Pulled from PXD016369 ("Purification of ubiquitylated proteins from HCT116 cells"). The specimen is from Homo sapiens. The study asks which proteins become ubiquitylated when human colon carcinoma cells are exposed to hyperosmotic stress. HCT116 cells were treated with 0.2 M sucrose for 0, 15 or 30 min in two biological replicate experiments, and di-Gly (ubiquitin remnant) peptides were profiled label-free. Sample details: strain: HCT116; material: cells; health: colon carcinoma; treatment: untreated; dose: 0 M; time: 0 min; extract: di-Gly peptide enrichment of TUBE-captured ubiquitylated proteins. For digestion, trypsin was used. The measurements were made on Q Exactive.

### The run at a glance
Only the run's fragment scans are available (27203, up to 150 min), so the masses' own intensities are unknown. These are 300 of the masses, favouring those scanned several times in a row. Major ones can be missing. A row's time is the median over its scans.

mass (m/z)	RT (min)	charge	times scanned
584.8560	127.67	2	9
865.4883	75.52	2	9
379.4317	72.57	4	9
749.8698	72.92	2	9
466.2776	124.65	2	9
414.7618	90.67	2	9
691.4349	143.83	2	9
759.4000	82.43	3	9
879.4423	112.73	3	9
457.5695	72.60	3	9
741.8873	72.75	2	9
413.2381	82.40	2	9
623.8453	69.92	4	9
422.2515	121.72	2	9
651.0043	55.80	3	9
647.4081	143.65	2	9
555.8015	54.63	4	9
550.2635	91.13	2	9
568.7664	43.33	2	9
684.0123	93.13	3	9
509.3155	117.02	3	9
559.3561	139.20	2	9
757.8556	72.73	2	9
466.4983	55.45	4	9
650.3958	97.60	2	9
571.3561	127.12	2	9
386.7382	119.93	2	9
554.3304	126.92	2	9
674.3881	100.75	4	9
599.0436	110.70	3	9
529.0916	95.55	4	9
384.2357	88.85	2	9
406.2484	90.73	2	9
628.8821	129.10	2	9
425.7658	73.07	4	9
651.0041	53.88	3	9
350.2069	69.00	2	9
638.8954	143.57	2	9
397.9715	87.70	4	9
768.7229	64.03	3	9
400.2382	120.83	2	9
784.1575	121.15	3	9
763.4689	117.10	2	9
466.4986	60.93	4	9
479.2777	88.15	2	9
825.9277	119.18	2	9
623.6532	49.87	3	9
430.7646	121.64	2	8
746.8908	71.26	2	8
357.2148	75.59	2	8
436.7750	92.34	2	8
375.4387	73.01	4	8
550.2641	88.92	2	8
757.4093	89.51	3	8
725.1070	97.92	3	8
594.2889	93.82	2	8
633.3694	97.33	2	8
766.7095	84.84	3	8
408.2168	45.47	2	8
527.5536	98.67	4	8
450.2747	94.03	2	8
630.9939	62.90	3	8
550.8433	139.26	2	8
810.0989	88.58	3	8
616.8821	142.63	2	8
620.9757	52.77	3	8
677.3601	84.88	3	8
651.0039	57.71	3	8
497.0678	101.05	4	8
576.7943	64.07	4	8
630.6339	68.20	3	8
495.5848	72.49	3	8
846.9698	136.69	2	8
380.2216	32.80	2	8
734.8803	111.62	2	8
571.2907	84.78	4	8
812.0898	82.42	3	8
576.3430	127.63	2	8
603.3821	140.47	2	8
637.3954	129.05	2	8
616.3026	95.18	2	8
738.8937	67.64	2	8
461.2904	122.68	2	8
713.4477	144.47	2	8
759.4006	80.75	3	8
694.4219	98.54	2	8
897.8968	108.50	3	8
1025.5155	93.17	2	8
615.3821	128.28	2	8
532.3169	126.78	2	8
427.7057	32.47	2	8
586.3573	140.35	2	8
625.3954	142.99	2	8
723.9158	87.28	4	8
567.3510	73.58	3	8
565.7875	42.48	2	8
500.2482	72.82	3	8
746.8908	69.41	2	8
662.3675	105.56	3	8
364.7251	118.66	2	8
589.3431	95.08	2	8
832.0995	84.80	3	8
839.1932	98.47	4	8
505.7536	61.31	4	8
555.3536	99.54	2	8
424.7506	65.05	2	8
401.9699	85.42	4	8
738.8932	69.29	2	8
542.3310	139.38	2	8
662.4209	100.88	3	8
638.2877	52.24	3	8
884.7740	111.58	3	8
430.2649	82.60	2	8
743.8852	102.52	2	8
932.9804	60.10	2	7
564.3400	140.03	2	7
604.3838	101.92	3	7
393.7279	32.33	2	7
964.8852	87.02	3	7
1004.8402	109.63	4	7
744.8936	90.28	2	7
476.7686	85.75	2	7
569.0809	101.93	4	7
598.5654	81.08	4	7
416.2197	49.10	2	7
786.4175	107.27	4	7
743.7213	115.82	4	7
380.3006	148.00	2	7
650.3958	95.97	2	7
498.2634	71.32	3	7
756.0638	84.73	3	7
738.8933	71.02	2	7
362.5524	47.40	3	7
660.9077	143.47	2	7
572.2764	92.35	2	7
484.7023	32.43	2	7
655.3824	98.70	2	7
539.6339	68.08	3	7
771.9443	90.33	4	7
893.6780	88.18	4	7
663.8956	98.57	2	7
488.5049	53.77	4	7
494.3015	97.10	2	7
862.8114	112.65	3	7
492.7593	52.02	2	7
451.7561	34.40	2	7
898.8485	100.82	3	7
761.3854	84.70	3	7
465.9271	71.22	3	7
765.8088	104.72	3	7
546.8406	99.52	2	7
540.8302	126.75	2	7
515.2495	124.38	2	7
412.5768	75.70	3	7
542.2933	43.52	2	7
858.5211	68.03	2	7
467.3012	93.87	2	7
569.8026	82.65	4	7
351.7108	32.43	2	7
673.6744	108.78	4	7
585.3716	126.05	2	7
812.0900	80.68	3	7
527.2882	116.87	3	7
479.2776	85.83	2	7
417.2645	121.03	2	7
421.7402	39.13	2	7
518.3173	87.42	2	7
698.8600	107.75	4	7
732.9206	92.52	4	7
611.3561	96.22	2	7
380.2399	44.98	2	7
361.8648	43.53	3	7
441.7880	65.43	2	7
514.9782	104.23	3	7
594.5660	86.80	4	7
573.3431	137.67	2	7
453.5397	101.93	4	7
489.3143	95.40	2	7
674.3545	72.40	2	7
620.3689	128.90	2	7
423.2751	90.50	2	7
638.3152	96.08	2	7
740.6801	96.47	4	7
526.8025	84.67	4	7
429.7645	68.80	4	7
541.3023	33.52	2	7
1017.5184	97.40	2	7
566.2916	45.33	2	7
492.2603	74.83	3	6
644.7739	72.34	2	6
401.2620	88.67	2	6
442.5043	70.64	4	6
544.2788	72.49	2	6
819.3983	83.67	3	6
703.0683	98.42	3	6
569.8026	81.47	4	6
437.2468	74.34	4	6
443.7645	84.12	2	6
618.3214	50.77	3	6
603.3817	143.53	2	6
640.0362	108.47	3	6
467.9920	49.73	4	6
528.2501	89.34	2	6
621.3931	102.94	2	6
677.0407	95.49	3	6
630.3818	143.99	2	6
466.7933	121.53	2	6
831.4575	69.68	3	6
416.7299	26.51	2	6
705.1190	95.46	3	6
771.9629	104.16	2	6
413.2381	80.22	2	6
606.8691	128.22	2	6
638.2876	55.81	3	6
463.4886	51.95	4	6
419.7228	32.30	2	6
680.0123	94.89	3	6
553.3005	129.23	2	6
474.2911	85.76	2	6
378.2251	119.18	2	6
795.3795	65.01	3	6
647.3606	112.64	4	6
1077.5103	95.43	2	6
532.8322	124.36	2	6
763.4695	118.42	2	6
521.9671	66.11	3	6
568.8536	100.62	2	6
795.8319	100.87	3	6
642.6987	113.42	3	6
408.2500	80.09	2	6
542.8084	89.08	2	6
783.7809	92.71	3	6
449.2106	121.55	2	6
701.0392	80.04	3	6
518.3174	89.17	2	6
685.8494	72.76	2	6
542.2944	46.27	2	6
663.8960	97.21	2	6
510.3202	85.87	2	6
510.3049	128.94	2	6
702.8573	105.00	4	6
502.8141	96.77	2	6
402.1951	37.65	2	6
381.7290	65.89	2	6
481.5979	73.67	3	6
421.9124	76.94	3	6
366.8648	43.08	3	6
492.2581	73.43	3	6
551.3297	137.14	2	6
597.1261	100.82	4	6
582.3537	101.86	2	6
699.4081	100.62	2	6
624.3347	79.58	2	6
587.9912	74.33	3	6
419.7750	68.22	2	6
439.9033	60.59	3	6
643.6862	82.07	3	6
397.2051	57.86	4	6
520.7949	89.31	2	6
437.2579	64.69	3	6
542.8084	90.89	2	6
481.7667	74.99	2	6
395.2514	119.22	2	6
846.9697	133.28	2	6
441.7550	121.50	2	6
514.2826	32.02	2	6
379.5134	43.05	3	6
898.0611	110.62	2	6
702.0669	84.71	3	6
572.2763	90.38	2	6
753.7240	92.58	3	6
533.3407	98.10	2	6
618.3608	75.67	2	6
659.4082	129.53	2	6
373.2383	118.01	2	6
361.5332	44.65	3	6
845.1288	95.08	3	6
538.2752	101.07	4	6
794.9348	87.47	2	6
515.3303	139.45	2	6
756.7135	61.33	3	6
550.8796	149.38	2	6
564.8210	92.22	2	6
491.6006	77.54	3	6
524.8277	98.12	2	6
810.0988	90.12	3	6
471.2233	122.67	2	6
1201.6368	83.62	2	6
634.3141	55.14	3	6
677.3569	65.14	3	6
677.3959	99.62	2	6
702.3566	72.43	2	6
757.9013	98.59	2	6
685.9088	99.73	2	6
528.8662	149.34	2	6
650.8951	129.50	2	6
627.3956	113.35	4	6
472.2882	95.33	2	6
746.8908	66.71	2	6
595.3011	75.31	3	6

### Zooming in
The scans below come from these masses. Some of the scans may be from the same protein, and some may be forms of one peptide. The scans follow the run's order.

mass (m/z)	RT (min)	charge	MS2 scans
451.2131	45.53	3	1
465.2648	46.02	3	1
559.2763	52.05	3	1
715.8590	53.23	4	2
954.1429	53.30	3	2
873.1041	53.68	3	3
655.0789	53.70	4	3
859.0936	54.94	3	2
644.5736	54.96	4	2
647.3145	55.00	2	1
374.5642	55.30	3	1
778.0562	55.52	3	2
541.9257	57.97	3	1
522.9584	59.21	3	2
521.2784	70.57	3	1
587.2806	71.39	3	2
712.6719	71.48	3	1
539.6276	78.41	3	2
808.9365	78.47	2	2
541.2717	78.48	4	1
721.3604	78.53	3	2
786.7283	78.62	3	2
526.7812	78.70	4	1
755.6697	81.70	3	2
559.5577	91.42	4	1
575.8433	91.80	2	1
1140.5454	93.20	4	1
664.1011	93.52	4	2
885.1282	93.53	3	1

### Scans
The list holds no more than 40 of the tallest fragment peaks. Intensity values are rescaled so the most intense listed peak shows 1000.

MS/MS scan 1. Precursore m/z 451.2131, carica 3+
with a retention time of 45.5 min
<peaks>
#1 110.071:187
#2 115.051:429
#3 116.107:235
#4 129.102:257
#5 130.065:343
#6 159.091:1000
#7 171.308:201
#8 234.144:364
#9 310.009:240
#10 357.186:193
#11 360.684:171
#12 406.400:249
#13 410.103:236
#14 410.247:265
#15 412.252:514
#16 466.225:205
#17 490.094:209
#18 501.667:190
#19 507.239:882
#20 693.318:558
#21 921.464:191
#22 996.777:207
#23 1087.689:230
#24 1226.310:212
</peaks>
Proposed sequence: GGK[GG]NSTWSGESK
Match confidence: highly likely
From: Nucleolin (NCL, P19338)
Fragment annotation:
115.051	b2
129.102	y1-H2O
159.091	imm W
234.144	y2
357.186	b3
507.239	y5
693.318	y6

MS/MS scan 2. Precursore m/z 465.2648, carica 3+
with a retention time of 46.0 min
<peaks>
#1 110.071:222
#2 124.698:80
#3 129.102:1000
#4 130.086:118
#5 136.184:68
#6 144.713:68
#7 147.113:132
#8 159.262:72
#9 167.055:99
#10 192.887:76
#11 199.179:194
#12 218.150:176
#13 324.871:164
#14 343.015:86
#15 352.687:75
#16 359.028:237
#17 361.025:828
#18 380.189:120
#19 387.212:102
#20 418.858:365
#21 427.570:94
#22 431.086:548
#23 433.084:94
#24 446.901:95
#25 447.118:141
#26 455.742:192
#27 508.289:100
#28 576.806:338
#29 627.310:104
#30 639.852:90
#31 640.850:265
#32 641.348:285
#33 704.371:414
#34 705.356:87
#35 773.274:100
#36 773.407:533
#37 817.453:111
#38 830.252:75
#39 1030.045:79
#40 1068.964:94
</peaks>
Proposed sequence: LKLEHPK[GG]SEAK
Match confidence: highly likely
From: [Pyruvate dehydrogenase [acetyl-transferring]]-phosphatase 1, mitochondrial (PDP1, Q9P0J1)
Fragment annotation:
110.071	imm H
129.102	y1-H2O
130.086	y1-NH3
147.113	y1
218.150	y2
380.189	internal-LEH
387.212	y6 2+
427.570	y10 3+
455.742	y7 2+
508.289	internal-KLEH
576.806	y9 2+
627.310	internal-PK[GG]SEA
640.850	y10 2+
641.348	y10 2+ M+1
773.407	y6

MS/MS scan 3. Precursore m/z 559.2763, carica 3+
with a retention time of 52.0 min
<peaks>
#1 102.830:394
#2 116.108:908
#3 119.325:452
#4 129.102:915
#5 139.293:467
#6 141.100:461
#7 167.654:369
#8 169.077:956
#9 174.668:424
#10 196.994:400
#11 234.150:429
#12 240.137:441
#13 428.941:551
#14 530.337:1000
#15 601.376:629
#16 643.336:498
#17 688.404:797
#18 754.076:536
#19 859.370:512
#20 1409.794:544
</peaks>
Proposed sequence: KVEEEEDESALK[GG]R
Match confidence: highly likely
From: DNA replication licensing factor MCM6 (MCM6, Q14566)
Fragment annotation:
530.337	y3
601.376	y4
688.404	y5
859.370	b7

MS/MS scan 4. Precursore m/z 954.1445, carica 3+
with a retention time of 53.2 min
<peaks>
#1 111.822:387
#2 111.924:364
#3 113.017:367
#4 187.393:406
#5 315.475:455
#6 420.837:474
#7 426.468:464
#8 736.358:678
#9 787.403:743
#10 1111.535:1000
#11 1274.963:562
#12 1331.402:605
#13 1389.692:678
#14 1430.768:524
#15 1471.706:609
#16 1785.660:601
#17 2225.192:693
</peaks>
Proposed sequence: DKAPVQPQQSPAAAPGGTDEKPSGK[GG]ER
Match confidence: about even
From: 26S proteasome non-ATPase regulatory subunit 2 (PSMD2, Q13200), if the peptide is right
Fragment annotation:
736.358	y13 2+
787.403	y6
1111.535	y21 2+
1471.706	y13

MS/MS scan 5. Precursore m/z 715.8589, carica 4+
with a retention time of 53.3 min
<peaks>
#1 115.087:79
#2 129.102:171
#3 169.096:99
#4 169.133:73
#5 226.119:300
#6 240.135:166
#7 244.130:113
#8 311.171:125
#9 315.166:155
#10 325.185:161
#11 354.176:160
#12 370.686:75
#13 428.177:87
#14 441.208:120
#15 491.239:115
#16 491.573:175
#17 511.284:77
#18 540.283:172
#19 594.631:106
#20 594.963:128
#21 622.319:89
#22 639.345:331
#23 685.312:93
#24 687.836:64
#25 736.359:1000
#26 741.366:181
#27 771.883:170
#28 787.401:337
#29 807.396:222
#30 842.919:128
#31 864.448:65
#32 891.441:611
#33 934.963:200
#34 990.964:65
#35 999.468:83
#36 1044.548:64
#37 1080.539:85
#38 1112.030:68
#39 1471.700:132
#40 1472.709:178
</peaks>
Proposed sequence: DKAPVQPQQSPAAAPGGTDEKPSGK[GG]ER
Match confidence: highly likely
From: 26S proteasome non-ATPase regulatory subunit 2 (PSMD2, Q13200)
Fragment annotation:
169.096	internal-AP
226.119	b2-H2O
240.135	internal-PAA
244.130	b2
311.171	b6-H2O 2+
315.166	b3
325.185	internal-PVQ
354.176	internal-QPQ
428.177	internal-PGGTD
441.208	internal-PQQS
491.239	y13 3+
491.573	y13 3+ M+1
511.284	b5
540.283	b10 2+
594.631	y17 3+
594.963	y17 3+ M+1
622.319	b6-NH3
639.345	b6
687.836	y12 2+
736.359	y13 2+
741.366	y21 3+
771.883	y14 2+
787.401	y6
807.396	y15 2+
842.919	y16 2+
864.448	b8
891.441	y17 2+
934.963	y18 2+
1044.548	y8
1471.700	y13
1472.709	y13 M+1

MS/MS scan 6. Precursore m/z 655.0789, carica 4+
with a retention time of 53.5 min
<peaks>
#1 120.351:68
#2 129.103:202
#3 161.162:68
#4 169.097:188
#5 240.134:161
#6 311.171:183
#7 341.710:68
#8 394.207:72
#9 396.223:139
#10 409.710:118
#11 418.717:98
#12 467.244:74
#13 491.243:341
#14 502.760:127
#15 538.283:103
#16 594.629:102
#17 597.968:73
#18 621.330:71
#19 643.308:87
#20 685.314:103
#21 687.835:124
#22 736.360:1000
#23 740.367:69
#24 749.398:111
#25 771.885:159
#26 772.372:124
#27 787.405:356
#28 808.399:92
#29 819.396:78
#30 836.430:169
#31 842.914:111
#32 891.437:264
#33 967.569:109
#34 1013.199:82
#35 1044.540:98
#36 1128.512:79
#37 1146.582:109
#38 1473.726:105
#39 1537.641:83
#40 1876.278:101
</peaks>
Relative to scan 5, this peptide measures about 243.12 Da lighter. Shared peaks include that scan's y8, y12 2+, y13 2+, y13 3+, y14 2+, y16 2+, y17 2+ and y17 3+. Moved by the same mass: scan 5's b6 to 396.223 (b4 here), b8 to 621.330 (b6 here).
Proposed sequence: APVQPQQSPAAAPGGTDEKPSGK[GG]ER
Match confidence: highly likely
From: 26S proteasome non-ATPase regulatory subunit 2 (PSMD2, Q13200)
Fragment annotation:
169.097	b2
240.134	internal-PAA
311.171	internal-PAAA
394.207	y6 2+
396.223	b4
491.243	y13 3+
594.629	y17 3+
621.330	b6
687.835	y12 2+
736.360	y13 2+
749.398	b7
771.885	y14 2+
787.405	y6
819.396	b8-NH3
836.430	b8
842.914	y16 2+
891.437	y17 2+
1044.540	y8
1146.582	b12

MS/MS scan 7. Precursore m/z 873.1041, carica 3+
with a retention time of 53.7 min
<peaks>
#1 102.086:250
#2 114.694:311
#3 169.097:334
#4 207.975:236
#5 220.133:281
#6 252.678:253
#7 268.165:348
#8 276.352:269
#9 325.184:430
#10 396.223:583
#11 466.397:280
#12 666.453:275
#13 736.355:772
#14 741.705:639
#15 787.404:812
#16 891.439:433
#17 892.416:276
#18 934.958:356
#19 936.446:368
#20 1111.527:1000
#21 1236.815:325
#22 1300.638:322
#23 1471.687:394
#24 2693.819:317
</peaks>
The same neutral mass as scan 6, in a different charge state and at about the same time. Recurring here: that scan's b2, b4, y6, y13 2+ and y17 2+.
Proposed sequence: APVQPQQSPAAAPGGTDEKPSGK[GG]ER
Match confidence: highly likely
From: 26S proteasome non-ATPase regulatory subunit 2 (PSMD2, Q13200)
Fragment annotation:
169.097	b2
268.165	b3
325.184	internal-PVQ
396.223	b4
736.355	y13 2+
787.404	y6
891.439	y17 2+
934.958	y18 2+
1111.527	y21 2+
1471.687	y13

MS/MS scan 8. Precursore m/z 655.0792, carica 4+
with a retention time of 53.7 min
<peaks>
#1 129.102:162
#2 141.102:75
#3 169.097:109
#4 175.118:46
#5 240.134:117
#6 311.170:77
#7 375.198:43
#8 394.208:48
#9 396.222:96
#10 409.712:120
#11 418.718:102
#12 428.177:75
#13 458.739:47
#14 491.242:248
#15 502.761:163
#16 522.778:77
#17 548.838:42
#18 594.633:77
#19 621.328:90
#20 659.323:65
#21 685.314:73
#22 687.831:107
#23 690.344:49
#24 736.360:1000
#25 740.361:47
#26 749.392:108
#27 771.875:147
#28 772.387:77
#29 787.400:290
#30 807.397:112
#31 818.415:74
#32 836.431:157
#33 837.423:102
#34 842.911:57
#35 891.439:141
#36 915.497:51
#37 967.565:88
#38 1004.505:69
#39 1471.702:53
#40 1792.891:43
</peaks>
Same precursor as scan 6 and at about the same time. The peaks in common include scan 6's y6 2+, y12 2+, y13 2+, y13 3+, y14 2+, y16 2+, y17 2+ and y17 3+.
Proposed sequence: APVQPQQSPAAAPGGTDEKPSGK[GG]ER
Match confidence: almost certain
From: 26S proteasome non-ATPase regulatory subunit 2 (PSMD2, Q13200)
Fragment annotation:
141.102	a2
169.097	b2
175.118	y1
240.134	internal-PAA
311.170	internal-PAAA
394.208	y6 2+
396.222	b4
428.177	internal-PGGTD
491.242	y13 3+
522.778	y8 2+
594.633	y17 3+
621.328	b6
659.323	y11 2+
687.831	y12 2+
690.344	y5
736.360	y13 2+
749.392	b7
771.875	y14 2+
787.400	y6
807.397	y15 2+
818.415	b8-H2O
836.431	b8
842.911	y16 2+
891.439	y17 2+
915.497	y7
1004.505	b10
1471.702	y13

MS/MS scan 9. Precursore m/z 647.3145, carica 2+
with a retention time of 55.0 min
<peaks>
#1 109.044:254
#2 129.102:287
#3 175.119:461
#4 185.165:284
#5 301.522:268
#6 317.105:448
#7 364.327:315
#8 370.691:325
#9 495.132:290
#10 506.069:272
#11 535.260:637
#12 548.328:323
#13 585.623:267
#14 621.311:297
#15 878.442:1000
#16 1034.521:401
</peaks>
Proposed sequence: DGSGVTK[GG]SSWR
Match confidence: almost certain
From: DNA replication licensing factor MCM6 (MCM6, Q14566)
Fragment annotation:
175.119	y1
317.105	b4
535.260	y4
878.442	y6
1034.521	y8

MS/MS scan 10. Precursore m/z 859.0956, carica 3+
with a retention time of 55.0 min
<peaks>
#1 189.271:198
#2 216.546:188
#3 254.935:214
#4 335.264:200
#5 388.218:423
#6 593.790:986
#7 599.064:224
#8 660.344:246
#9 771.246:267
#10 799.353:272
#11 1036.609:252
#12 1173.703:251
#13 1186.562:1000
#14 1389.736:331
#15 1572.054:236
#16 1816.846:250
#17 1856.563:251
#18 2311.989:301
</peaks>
Proposed sequence: DKAPVQPQQSPAAAPGGTDEK[GG]PSGK
Match confidence: about even
From: 26S proteasome non-ATPase regulatory subunit 2 (PSMD2, Q13200), if the peptide is right
Fragment annotation:
388.218	y4
593.790	y11 2+
1186.562	y11
1389.736	b14
1816.846	b19

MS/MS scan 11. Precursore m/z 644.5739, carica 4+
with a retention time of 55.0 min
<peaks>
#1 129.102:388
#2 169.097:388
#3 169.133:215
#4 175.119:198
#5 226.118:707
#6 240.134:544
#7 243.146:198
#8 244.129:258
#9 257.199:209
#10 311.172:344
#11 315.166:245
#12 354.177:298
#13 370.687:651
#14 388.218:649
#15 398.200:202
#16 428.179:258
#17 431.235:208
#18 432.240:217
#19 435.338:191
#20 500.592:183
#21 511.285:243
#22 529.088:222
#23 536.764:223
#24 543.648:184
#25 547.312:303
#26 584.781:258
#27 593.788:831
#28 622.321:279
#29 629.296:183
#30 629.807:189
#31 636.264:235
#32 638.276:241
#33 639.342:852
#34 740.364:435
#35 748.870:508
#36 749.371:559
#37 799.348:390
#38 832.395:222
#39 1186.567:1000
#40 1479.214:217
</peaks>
Compared with scan 5, the neutral mass is about 285.14 Da lighter. Recurring here: that scan's b2, b3, b5 and b6. Shifted by that mass, divided by the ion's charge: that scan's y13 to 1186.567 (y11 here), y13 2+ to 593.788 (y11 2+ here), y17 2+ to 748.870 (y15 2+ here).
Proposed sequence: DKAPVQPQQSPAAAPGGTDEK[GG]PSGK
Match confidence: highly likely
From: 26S proteasome non-ATPase regulatory subunit 2 (PSMD2, Q13200)
Fragment annotation:
129.102	y1-H2O
169.097	internal-AP
226.118	b2-H2O
240.134	internal-PAA
244.129	b2
311.172	b6-H2O 2+
315.166	b3
354.177	internal-QPQ
388.218	y4
428.179	internal-PGGTD
511.285	b5
584.781	y11-H2O 2+
593.788	y11 2+
622.321	b6-NH3
639.342	b6
740.364	y15-NH3 2+
748.870	y15 2+
749.371	y15 2+ M+1
1186.567	y11

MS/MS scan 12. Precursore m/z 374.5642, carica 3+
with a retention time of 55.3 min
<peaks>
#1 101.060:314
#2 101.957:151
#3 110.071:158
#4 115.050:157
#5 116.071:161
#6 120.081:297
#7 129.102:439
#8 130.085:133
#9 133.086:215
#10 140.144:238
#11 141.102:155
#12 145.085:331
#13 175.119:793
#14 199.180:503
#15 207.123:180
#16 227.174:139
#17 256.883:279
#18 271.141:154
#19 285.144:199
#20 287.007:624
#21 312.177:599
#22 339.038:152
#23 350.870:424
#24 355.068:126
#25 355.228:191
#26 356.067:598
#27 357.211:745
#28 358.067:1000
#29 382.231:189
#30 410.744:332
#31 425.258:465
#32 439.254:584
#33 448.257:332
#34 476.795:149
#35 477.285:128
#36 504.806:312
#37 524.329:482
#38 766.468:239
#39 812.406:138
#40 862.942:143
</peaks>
Proposed sequence: IIEK[GG]VIHR
Match confidence: almost certain
From: DNA replication licensing factor MCM6 (MCM6, Q14566)
Fragment annotation:
110.071	imm H
175.119	y1
199.180	a2
227.174	b2
312.177	y2
425.258	y3
439.254	y6-H2O 2+
448.257	y6 2+
504.806	y7 2+
524.329	y4
766.468	y5

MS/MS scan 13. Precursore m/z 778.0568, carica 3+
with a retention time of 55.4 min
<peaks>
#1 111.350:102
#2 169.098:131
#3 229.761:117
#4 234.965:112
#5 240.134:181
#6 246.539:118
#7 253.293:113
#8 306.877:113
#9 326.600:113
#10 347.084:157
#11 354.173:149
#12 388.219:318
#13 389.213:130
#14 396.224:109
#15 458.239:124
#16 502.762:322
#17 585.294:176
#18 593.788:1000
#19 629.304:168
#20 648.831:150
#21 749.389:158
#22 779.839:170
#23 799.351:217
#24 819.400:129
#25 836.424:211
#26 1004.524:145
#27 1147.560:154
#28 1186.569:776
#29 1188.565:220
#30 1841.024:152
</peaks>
Against scan 11, the neutral mass is about 243.12 Da lighter. Shared peaks include scan 11's y4, y11 and y11 2+. Moved by the same mass: scan 11's b6 to 396.224 (b4 here).
Proposed sequence: APVQPQQSPAAAPGGTDEK[GG]PSGK
Match confidence: highly likely
From: 26S proteasome non-ATPase regulatory subunit 2 (PSMD2, Q13200)
Fragment annotation:
169.098	b2
240.134	internal-PAA
388.219	y4
396.224	b4
593.788	y11 2+
629.304	y12 2+
749.389	b7
819.400	b8-NH3
836.424	b8
1004.524	b10
1186.569	y11

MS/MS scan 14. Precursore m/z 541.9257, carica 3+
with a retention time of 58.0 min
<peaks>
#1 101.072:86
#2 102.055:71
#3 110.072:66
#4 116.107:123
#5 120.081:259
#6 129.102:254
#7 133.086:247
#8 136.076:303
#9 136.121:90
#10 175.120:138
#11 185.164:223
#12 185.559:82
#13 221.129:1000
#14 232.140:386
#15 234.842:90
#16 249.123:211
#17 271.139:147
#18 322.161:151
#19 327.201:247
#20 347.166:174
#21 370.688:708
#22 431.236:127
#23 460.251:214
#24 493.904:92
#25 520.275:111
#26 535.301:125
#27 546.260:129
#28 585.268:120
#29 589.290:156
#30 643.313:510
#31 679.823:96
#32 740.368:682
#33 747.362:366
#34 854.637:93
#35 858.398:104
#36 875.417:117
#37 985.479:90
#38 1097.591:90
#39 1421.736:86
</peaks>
Proposed sequence: TFEEK[GG]QGTEIDGR
Match confidence: almost certain
From: Nucleolin (NCL, P19338)
Fragment annotation:
101.072	imm Q
102.055	imm E
120.081	imm F
175.120	y1
221.129	a2
232.140	y2
249.123	b2
347.166	y3
460.251	y4
589.290	y5
747.362	y7
858.398	y8-NH3
875.417	y8

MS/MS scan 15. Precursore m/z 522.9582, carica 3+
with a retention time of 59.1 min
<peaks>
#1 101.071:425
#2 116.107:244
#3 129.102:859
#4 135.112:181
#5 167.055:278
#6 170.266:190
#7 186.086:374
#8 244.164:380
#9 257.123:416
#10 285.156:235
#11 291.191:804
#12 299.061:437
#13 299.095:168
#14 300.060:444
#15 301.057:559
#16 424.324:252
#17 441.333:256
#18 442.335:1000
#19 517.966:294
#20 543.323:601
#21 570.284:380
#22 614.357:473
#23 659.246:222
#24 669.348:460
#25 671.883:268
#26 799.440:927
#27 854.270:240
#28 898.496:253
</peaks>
Proposed sequence: VGQAVDVVGQAGK[GG]PK
Match confidence: almost certain
From: 26S proteasome non-ATPase regulatory subunit 2 (PSMD2, Q13200)
Fragment annotation:
101.071	imm Q
129.102	a2
244.164	y2
257.123	internal-GQA
285.156	b3
543.323	y4
570.284	b6
614.357	y5
669.348	b7
799.440	y7
898.496	y8

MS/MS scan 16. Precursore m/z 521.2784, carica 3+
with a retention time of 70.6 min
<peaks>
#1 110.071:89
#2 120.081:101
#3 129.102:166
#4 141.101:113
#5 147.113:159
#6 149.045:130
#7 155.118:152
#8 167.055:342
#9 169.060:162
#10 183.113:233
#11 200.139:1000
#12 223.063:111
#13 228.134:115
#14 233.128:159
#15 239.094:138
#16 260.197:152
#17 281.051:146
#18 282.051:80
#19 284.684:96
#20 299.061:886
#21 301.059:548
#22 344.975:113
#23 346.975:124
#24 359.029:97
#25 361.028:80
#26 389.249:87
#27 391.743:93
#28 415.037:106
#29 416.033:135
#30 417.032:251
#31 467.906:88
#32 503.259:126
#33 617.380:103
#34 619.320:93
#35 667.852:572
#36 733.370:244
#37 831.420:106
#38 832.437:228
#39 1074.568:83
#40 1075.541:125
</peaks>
Proposed sequence: NLPYK[GG]VTQDELK
Match confidence: almost certain
From: Nucleolin (NCL, P19338)
Fragment annotation:
129.102	y1-H2O
147.113	y1
200.139	a2
228.134	b2
260.197	y2
503.259	internal-PYK[GG]
619.320	y9 2+
667.852	y10 2+
733.370	y6
832.437	y7
1074.568	y8

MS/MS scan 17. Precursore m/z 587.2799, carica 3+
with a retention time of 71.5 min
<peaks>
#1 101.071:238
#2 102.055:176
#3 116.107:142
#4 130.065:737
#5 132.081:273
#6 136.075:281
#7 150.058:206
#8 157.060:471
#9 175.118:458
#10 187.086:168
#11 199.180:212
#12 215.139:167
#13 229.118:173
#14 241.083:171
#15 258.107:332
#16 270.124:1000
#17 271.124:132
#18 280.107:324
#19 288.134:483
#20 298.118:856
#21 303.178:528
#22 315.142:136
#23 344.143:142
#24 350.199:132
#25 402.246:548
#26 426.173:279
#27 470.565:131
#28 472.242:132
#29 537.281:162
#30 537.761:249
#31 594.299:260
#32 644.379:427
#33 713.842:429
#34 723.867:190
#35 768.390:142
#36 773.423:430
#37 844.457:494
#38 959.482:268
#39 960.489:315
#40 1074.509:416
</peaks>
Proposed sequence: EWQELDDAEK[GG]VQR
Match confidence: almost certain
From: 26S proteasome non-ATPase regulatory subunit 2 (PSMD2, Q13200)
Fragment annotation:
101.071	imm Q
102.055	a1
175.118	y1
229.118	internal-LD
258.107	internal-QE
288.134	a2
298.118	b2-H2O
303.178	y2
315.142	internal-WQ
344.143	internal-LDD
402.246	y3
426.173	b3-H2O
537.761	y8 2+
594.299	y9 2+
644.379	y4
713.842	y11-H2O 2+
773.423	y5
844.457	y6
959.482	y7
960.489	y7 M+1
1074.509	y8

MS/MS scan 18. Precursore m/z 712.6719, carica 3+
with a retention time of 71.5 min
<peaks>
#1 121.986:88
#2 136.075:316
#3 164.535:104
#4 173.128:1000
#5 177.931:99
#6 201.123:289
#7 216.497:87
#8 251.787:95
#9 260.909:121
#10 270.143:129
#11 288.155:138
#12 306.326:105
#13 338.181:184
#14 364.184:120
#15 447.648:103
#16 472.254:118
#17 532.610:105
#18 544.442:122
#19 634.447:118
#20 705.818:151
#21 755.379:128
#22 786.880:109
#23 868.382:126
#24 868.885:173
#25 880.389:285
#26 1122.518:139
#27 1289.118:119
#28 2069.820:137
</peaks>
Proposed sequence: SISLYYTGEK[GG]GQNQDYR
Match confidence: highly likely
From: Nucleolin (NCL, P19338)
Fragment annotation:
136.075	imm Y
173.128	a2
201.123	b2
270.143	b3-H2O
288.155	b3
338.181	y2
364.184	internal-SLY
868.382	y13 2+
868.885	y13 2+ M+1
880.389	y7
1122.518	y8

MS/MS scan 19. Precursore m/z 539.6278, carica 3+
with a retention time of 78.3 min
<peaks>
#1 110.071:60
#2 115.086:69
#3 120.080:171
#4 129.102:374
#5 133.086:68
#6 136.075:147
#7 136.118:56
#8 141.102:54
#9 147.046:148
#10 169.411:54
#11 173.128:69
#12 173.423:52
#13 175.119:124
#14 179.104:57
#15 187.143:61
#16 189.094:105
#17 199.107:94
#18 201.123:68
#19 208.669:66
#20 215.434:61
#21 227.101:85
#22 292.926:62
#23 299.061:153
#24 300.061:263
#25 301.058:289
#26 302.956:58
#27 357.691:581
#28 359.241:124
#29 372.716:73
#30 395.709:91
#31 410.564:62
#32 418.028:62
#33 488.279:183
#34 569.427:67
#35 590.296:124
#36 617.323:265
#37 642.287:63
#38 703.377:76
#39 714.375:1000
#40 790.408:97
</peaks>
Proposed sequence: LSK[GG]M[Oxidation]LSLPEELAR
Match confidence: almost certain
From: [Pyruvate dehydrogenase [acetyl-transferring]]-phosphatase 1, mitochondrial (PDP1, Q9P0J1)
Fragment annotation:
173.128	a2
175.119	y1
199.107	internal-PE-CO
201.123	b2
227.101	internal-PE
357.691	y6 2+
359.241	y3
395.709	b6 2+
488.279	y4
590.296	b4
617.323	y5
703.377	b5
714.375	y6
790.408	b6

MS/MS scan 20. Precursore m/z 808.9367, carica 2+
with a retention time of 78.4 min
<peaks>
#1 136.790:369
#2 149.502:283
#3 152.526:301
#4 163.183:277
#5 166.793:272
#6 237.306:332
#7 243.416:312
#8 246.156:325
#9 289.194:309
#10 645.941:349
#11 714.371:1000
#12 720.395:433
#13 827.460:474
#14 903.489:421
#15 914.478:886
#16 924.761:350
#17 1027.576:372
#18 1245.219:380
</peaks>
Proposed sequence: LSK[GG]M[Oxidation]LSLPEELAR
Match confidence: highly likely
From: [Pyruvate dehydrogenase [acetyl-transferring]]-phosphatase 1, mitochondrial (PDP1, Q9P0J1)
Fragment annotation:
246.156	y2
714.371	y6
827.460	y7
903.489	b7
914.478	y8
1027.576	y9

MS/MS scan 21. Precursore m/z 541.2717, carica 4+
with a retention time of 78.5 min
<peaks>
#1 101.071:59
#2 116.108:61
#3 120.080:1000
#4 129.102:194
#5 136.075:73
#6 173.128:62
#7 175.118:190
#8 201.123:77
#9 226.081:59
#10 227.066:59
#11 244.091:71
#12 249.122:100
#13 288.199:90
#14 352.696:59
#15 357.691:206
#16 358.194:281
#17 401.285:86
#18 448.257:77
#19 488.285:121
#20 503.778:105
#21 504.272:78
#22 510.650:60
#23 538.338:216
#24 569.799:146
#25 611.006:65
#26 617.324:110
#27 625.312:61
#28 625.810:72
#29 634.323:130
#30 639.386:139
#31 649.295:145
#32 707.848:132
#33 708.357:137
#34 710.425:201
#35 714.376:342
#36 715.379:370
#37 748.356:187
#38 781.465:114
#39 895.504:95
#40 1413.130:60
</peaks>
Proposed sequence: TK[GG]MSSVFEDQNAATHLIR
Match confidence: almost certain
From: [Pyruvate dehydrogenase [acetyl-transferring]]-phosphatase 1, mitochondrial (PDP1, Q9P0J1)
Fragment annotation:
101.071	imm Q
120.080	imm F
175.118	y1
244.091	internal-DQ
288.199	y2
401.285	y3
448.257	y8 2+
503.778	y9-NH3 2+
538.338	y4
569.799	y10 2+
625.312	y11-H2O 2+
625.810	y11-NH3 2+
634.323	y11 2+
639.386	y5
649.295	b5
707.848	y12 2+
708.357	y12 2+ M+1
710.425	y6
748.356	b6
781.465	y7
895.504	y8

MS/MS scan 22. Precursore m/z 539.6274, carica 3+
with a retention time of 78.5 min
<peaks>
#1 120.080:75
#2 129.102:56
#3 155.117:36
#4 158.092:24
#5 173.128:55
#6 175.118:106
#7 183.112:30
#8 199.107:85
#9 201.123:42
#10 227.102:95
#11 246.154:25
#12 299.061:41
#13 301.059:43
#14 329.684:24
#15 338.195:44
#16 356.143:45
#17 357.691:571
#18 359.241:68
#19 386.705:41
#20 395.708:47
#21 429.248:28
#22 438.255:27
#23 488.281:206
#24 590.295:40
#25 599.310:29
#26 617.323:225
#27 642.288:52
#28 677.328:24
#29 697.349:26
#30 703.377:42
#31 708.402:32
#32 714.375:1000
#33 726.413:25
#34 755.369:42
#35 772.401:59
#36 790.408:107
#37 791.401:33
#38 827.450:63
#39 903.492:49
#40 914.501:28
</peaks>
Same precursor as scan 19 and at about the same time. Recurring here: scan 19's b6, b6 2+, y1, y3, y4, y5, y6 and y6 2+.
Proposed sequence: LSK[GG]M[Oxidation]LSLPEELAR
Match confidence: almost certain
From: [Pyruvate dehydrogenase [acetyl-transferring]]-phosphatase 1, mitochondrial (PDP1, Q9P0J1)
Fragment annotation:
158.092	y1-NH3
173.128	a2
175.118	y1
183.112	b2-H2O
199.107	internal-PE-CO
201.123	b2
227.102	internal-PE
246.154	y2
356.143	internal-PEE
357.691	y6 2+
359.241	y3
386.705	b6-H2O 2+
395.708	b6 2+
488.281	y4
590.295	b4
599.310	y5-H2O
617.323	y5
697.349	y6-NH3
703.377	b5
714.375	y6
726.413	b6-CH4SO
772.401	b6-H2O
790.408	b6
903.492	b7

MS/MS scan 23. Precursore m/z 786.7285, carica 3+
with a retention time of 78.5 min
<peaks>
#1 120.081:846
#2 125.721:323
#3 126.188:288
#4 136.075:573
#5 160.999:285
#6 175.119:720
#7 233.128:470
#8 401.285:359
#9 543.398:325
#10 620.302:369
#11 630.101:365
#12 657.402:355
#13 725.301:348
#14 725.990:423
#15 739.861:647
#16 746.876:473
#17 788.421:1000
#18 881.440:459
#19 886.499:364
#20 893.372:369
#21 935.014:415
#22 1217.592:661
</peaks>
Proposed sequence: LSK[GG]FYQPYSEDTQQQIIR
Match confidence: highly likely
From: AP-3 complex subunit sigma-1 (AP3S1, Q92572)
Fragment annotation:
120.081	imm F
136.075	imm Y
175.119	y1
401.285	y3
657.402	y5
881.440	b6
886.499	y7
1217.592	y10

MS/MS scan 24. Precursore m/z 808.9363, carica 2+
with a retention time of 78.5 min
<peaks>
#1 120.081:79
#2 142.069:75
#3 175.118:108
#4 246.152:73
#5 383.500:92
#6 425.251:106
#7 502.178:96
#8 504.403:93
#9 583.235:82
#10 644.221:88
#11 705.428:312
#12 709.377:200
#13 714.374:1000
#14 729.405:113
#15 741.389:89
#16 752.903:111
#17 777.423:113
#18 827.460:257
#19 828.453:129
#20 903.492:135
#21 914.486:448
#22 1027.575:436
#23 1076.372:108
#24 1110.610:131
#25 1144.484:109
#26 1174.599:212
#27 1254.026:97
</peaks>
Same precursor as scan 20 and at about the same time. Shared peaks include that scan's b7, y2, y6, y7, y8 and y9.
Proposed sequence: LSK[GG]M[Oxidation]LSLPEELAR
Match confidence: almost certain
From: [Pyruvate dehydrogenase [acetyl-transferring]]-phosphatase 1, mitochondrial (PDP1, Q9P0J1)
Fragment annotation:
175.118	y1
246.152	y2
425.251	b3-H2O
714.374	y6
827.460	y7
903.492	b7
914.486	y8
1027.575	y9
1110.610	y10-CH4SO
1174.599	y10

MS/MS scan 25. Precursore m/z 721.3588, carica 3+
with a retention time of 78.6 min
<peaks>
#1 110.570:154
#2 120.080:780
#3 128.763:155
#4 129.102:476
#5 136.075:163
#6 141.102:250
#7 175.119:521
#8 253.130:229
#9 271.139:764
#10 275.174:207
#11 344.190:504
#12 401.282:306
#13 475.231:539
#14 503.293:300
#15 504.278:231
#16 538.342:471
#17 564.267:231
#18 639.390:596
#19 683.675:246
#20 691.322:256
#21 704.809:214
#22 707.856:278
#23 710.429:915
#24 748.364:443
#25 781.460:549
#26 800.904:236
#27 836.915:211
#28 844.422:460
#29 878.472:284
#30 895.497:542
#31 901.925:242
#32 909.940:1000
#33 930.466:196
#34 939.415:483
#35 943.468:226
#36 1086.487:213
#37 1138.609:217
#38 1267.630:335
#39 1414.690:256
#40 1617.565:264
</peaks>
The same neutral mass as scan 21, in a different charge state and at about the same time. Recurring here: scan 21's y1, y3, y4, y5, y6, y7, y8 and y12 2+.
Proposed sequence: TK[GG]MSSVFEDQNAATHLIR
Match confidence: almost certain
From: [Pyruvate dehydrogenase [acetyl-transferring]]-phosphatase 1, mitochondrial (PDP1, Q9P0J1)
Fragment annotation:
120.080	imm F
175.119	y1
344.190	b2
401.282	y3
475.231	b3
538.342	y4
639.390	y5
707.856	y12 2+
710.429	y6
748.364	b6
781.460	y7
800.904	y14 2+
844.422	y15 2+
878.472	y8-NH3
895.497	y8
909.940	y16 2+
1138.609	y10
1267.630	y11
1414.690	y12

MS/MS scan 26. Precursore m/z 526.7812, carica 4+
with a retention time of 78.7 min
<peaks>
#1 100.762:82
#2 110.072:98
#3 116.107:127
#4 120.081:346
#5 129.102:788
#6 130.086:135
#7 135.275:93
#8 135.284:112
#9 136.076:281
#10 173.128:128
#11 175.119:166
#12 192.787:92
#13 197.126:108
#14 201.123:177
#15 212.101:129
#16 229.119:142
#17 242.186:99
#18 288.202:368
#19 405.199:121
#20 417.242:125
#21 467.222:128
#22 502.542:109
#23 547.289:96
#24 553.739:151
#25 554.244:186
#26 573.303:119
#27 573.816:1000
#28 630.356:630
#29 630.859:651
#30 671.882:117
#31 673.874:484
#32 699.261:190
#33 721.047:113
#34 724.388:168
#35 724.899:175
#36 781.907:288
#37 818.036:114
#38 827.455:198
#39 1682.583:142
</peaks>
Proposed sequence: LGEK[GG]DTSLYRPALEELR
Match confidence: almost certain
From: 26S proteasome non-ATPase regulatory subunit 2 (PSMD2, Q13200)
Fragment annotation:
136.076	imm Y
173.128	internal-SL-CO
175.119	y1
201.123	internal-SL
288.202	y2
417.242	y3
573.816	y9 2+
630.356	y10 2+
630.859	y10 2+ M+1
673.874	y11 2+
724.388	y12 2+
781.907	y13 2+
827.455	y7

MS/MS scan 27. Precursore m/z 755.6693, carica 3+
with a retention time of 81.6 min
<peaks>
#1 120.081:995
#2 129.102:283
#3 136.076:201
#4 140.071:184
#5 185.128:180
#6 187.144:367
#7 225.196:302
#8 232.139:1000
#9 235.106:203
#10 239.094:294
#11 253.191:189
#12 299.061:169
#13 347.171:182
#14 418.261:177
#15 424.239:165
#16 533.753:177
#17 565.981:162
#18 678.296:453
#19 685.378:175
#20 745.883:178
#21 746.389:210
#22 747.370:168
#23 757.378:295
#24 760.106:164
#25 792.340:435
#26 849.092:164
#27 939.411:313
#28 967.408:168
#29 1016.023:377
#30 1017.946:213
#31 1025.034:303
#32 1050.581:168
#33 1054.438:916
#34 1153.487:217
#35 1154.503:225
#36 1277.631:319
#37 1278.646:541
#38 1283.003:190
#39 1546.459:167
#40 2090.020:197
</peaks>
Proposed sequence: ETGSSK[GG]GFGFVDFNSEEDAK
Match confidence: highly likely
From: Nucleolin (NCL, P19338)
Fragment annotation:
120.081	imm F
129.102	y1-H2O
678.296	y6
792.340	y7
939.411	y8
1017.946	y18 2+
1054.438	y9

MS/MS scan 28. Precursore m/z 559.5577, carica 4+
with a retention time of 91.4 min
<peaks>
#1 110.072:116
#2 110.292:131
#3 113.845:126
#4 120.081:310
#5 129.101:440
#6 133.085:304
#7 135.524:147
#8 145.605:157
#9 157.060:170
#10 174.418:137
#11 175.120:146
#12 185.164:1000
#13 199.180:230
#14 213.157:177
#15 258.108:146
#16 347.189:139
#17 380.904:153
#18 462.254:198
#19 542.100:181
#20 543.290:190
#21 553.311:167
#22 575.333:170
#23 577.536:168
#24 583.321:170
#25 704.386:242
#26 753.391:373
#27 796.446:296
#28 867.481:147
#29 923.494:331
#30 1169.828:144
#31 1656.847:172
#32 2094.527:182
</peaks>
Proposed sequence: LVSSEQALK[GG]ELGLAEHQLR
Match confidence: highly likely
From: Integrator complex subunit 11 (INTS11, Q5TA45)
Fragment annotation:
110.072	imm H
175.120	y1
185.164	a2
213.157	b2
258.108	internal-EQ
462.254	y8 2+
553.311	y4
583.321	y10 2+
704.386	y11 2+
753.391	y6
796.446	y13 2+
923.494	y8

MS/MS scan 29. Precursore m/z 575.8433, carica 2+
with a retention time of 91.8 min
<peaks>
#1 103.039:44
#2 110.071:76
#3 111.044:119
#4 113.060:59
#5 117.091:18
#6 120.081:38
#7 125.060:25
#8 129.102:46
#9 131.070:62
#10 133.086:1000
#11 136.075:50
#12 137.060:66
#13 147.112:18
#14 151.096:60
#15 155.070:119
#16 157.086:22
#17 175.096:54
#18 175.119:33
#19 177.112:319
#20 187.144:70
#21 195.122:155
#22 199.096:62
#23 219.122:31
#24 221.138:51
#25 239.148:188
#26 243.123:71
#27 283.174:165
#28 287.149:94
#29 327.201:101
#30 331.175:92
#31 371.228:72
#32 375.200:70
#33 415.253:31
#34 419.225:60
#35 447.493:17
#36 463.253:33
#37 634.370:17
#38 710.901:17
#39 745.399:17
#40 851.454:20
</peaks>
Proposed sequence: none found

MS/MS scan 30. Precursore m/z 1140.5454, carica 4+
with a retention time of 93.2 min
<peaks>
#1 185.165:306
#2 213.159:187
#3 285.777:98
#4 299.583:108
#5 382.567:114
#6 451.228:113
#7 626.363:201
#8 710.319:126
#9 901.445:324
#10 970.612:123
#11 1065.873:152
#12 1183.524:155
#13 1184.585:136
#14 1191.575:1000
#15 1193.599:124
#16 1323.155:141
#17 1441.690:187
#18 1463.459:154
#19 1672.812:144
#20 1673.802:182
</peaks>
Proposed sequence: VIESGPDQLNDNEYTK[GG]FIPPNYHTPPYLTAEPEVTYHR
Match confidence: about even
From: [Pyruvate dehydrogenase [acetyl-transferring]]-phosphatase 1, mitochondrial (PDP1, Q9P0J1), if the peptide is right
Fragment annotation:
185.165	a2
213.159	b2
451.228	y7 2+
710.319	internal-PPNYHT
901.445	y7
1191.575	y20 2+
1672.812	y14
1673.802	y14 M+1

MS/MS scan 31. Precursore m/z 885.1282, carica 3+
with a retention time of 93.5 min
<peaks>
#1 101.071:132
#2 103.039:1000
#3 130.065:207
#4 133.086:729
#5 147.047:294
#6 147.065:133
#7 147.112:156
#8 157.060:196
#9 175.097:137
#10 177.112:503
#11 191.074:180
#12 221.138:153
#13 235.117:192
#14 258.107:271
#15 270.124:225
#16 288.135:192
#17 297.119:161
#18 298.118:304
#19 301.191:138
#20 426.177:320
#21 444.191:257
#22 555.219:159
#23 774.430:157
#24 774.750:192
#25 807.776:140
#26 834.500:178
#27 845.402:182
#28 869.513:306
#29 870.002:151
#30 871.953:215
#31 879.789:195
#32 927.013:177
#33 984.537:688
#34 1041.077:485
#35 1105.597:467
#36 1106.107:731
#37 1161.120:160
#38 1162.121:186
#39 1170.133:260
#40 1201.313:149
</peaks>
Proposed sequence: EWQELDDAEK[GG]VQREPLLTLVK
Match confidence: more likely than not
Alternatives: EWQELDDAEKVQREPLLTLVK[GG] [less likely]
These differ only in where the modification sits.
From: 26S proteasome non-ATPase regulatory subunit 2 (PSMD2, Q13200)
Fragment annotation (top candidate):
101.071	imm Q
147.112	y1
288.135	a2
298.118	b2-H2O
426.177	b3-H2O
444.191	b3
555.219	b4-H2O
869.513	y14 2+
927.013	y15 2+
984.537	y16 2+
1041.077	y17 2+
1105.597	y18 2+
1106.107	y18 2+ M+1
1161.120	y19-NH3 2+

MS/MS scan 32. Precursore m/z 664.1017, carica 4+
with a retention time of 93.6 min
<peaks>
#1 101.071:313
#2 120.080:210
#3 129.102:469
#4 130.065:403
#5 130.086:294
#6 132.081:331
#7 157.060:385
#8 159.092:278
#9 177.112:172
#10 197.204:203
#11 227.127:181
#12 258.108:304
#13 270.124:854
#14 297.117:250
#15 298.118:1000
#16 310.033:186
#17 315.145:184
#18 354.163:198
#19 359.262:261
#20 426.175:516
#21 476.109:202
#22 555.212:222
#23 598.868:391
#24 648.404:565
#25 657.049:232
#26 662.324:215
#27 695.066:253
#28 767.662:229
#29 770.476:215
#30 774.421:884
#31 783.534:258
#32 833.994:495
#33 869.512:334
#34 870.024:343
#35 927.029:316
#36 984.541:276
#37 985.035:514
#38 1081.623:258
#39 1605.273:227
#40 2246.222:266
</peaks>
Proposed sequence: EWQELDDAEK[GG]VQREPLLTLVK
Match confidence: highly likely
From: 26S proteasome non-ATPase regulatory subunit 2 (PSMD2, Q13200)
Fragment annotation:
101.071	imm Q
129.102	y1-H2O
130.086	y1-NH3
159.092	imm W
298.118	b2-H2O
359.262	y3
426.175	b3-H2O
555.212	b4-H2O
598.868	y10 2+
648.404	y11 2+
783.534	y7
833.994	y13 2+
869.512	y14 2+
927.029	y15 2+
984.541	y16 2+
985.035	y16 2+ M+1

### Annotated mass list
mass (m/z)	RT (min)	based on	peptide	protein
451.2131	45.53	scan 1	GGK[GG]NSTWSGESK	NCL
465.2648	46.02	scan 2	LKLEHPK[GG]SEAK	PDP1
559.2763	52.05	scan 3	KVEEEEDESALK[GG]R	MCM6
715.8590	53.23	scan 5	DKAPVQPQQSPAAAPGGTDEKPSGK[GG]ER	PSMD2
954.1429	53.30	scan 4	DKAPVQPQQSPAAAPGGTDEKPSGK[GG]ER (uncertain)	PSMD2, if the peptide is right
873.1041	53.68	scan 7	APVQPQQSPAAAPGGTDEKPSGK[GG]ER	PSMD2
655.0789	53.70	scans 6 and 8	APVQPQQSPAAAPGGTDEKPSGK[GG]ER	PSMD2
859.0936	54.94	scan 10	DKAPVQPQQSPAAAPGGTDEK[GG]PSGK (uncertain)	PSMD2, if the peptide is right
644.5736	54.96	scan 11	DKAPVQPQQSPAAAPGGTDEK[GG]PSGK	PSMD2
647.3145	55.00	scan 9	DGSGVTK[GG]SSWR	MCM6
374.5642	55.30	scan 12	IIEK[GG]VIHR	MCM6
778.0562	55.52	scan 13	APVQPQQSPAAAPGGTDEK[GG]PSGK	PSMD2
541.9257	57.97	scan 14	TFEEK[GG]QGTEIDGR	NCL
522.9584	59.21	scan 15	VGQAVDVVGQAGK[GG]PK	PSMD2
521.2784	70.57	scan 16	NLPYK[GG]VTQDELK	NCL
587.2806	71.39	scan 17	EWQELDDAEK[GG]VQR	PSMD2
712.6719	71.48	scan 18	SISLYYTGEK[GG]GQNQDYR	NCL
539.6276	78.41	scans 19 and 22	LSK[GG]M[Oxidation]LSLPEELAR	PDP1
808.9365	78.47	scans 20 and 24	LSK[GG]M[Oxidation]LSLPEELAR	PDP1
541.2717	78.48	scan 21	TK[GG]MSSVFEDQNAATHLIR	PDP1
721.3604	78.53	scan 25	TK[GG]MSSVFEDQNAATHLIR	PDP1
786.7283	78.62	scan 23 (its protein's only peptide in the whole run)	LSK[GG]FYQPYSEDTQQQIIR	AP3S1 (rests on one peptide)
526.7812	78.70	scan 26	LGEK[GG]DTSLYRPALEELR	PSMD2
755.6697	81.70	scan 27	ETGSSK[GG]GFGFVDFNSEEDAK	NCL
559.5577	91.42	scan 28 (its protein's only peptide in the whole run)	LVSSEQALK[GG]ELGLAEHQLR	INTS11 (rests on one peptide)
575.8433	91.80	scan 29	not assigned	-
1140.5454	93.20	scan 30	VIESGPDQLNDNEYTK[GG]FIPPNYHTPPYLTAEPEVTYHR (uncertain)	PDP1, if the peptide is right
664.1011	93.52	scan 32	EWQELDDAEK[GG]VQREPLLTLVK	PSMD2
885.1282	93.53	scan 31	EWQELDDAEK[GG]VQREPLLTLVK (site uncertain)	PSMD2

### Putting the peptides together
- Scans 1, 14, 16, 18 and 27: 5 peptides of Nucleolin (NCL, P19338). These scans cover residues 399-410, 445-486 and 605-624 of its 710 residues.
- Scans 2, 19, 20, 21, 22, 24 and 25: 3 peptides of [Pyruvate dehydrogenase [acetyl-transferring]]-phosphatase 1, mitochondrial (PDP1, Q9P0J1). These scans cover residues 325-335, 467-484 and 500-512 of its 537 residues. Scan 30 may belong here too.
- Scans 3, 9 and 12: 3 peptides of DNA replication licensing factor MCM6 (MCM6, Q14566). These scans cover residues 605-615, 733-745 and 772-779 of its 821 residues.
- Scans 5, 6, 7, 8, 11, 13, 15, 17, 26, 31 and 32: 8 peptides of 26S proteasome non-ATPase regulatory subunit 2 (PSMD2, Q13200). These scans cover residues 7-33, 63-79, 169-189 and 846-860 of its 908 residues. Scans 4 and 10 may belong here too.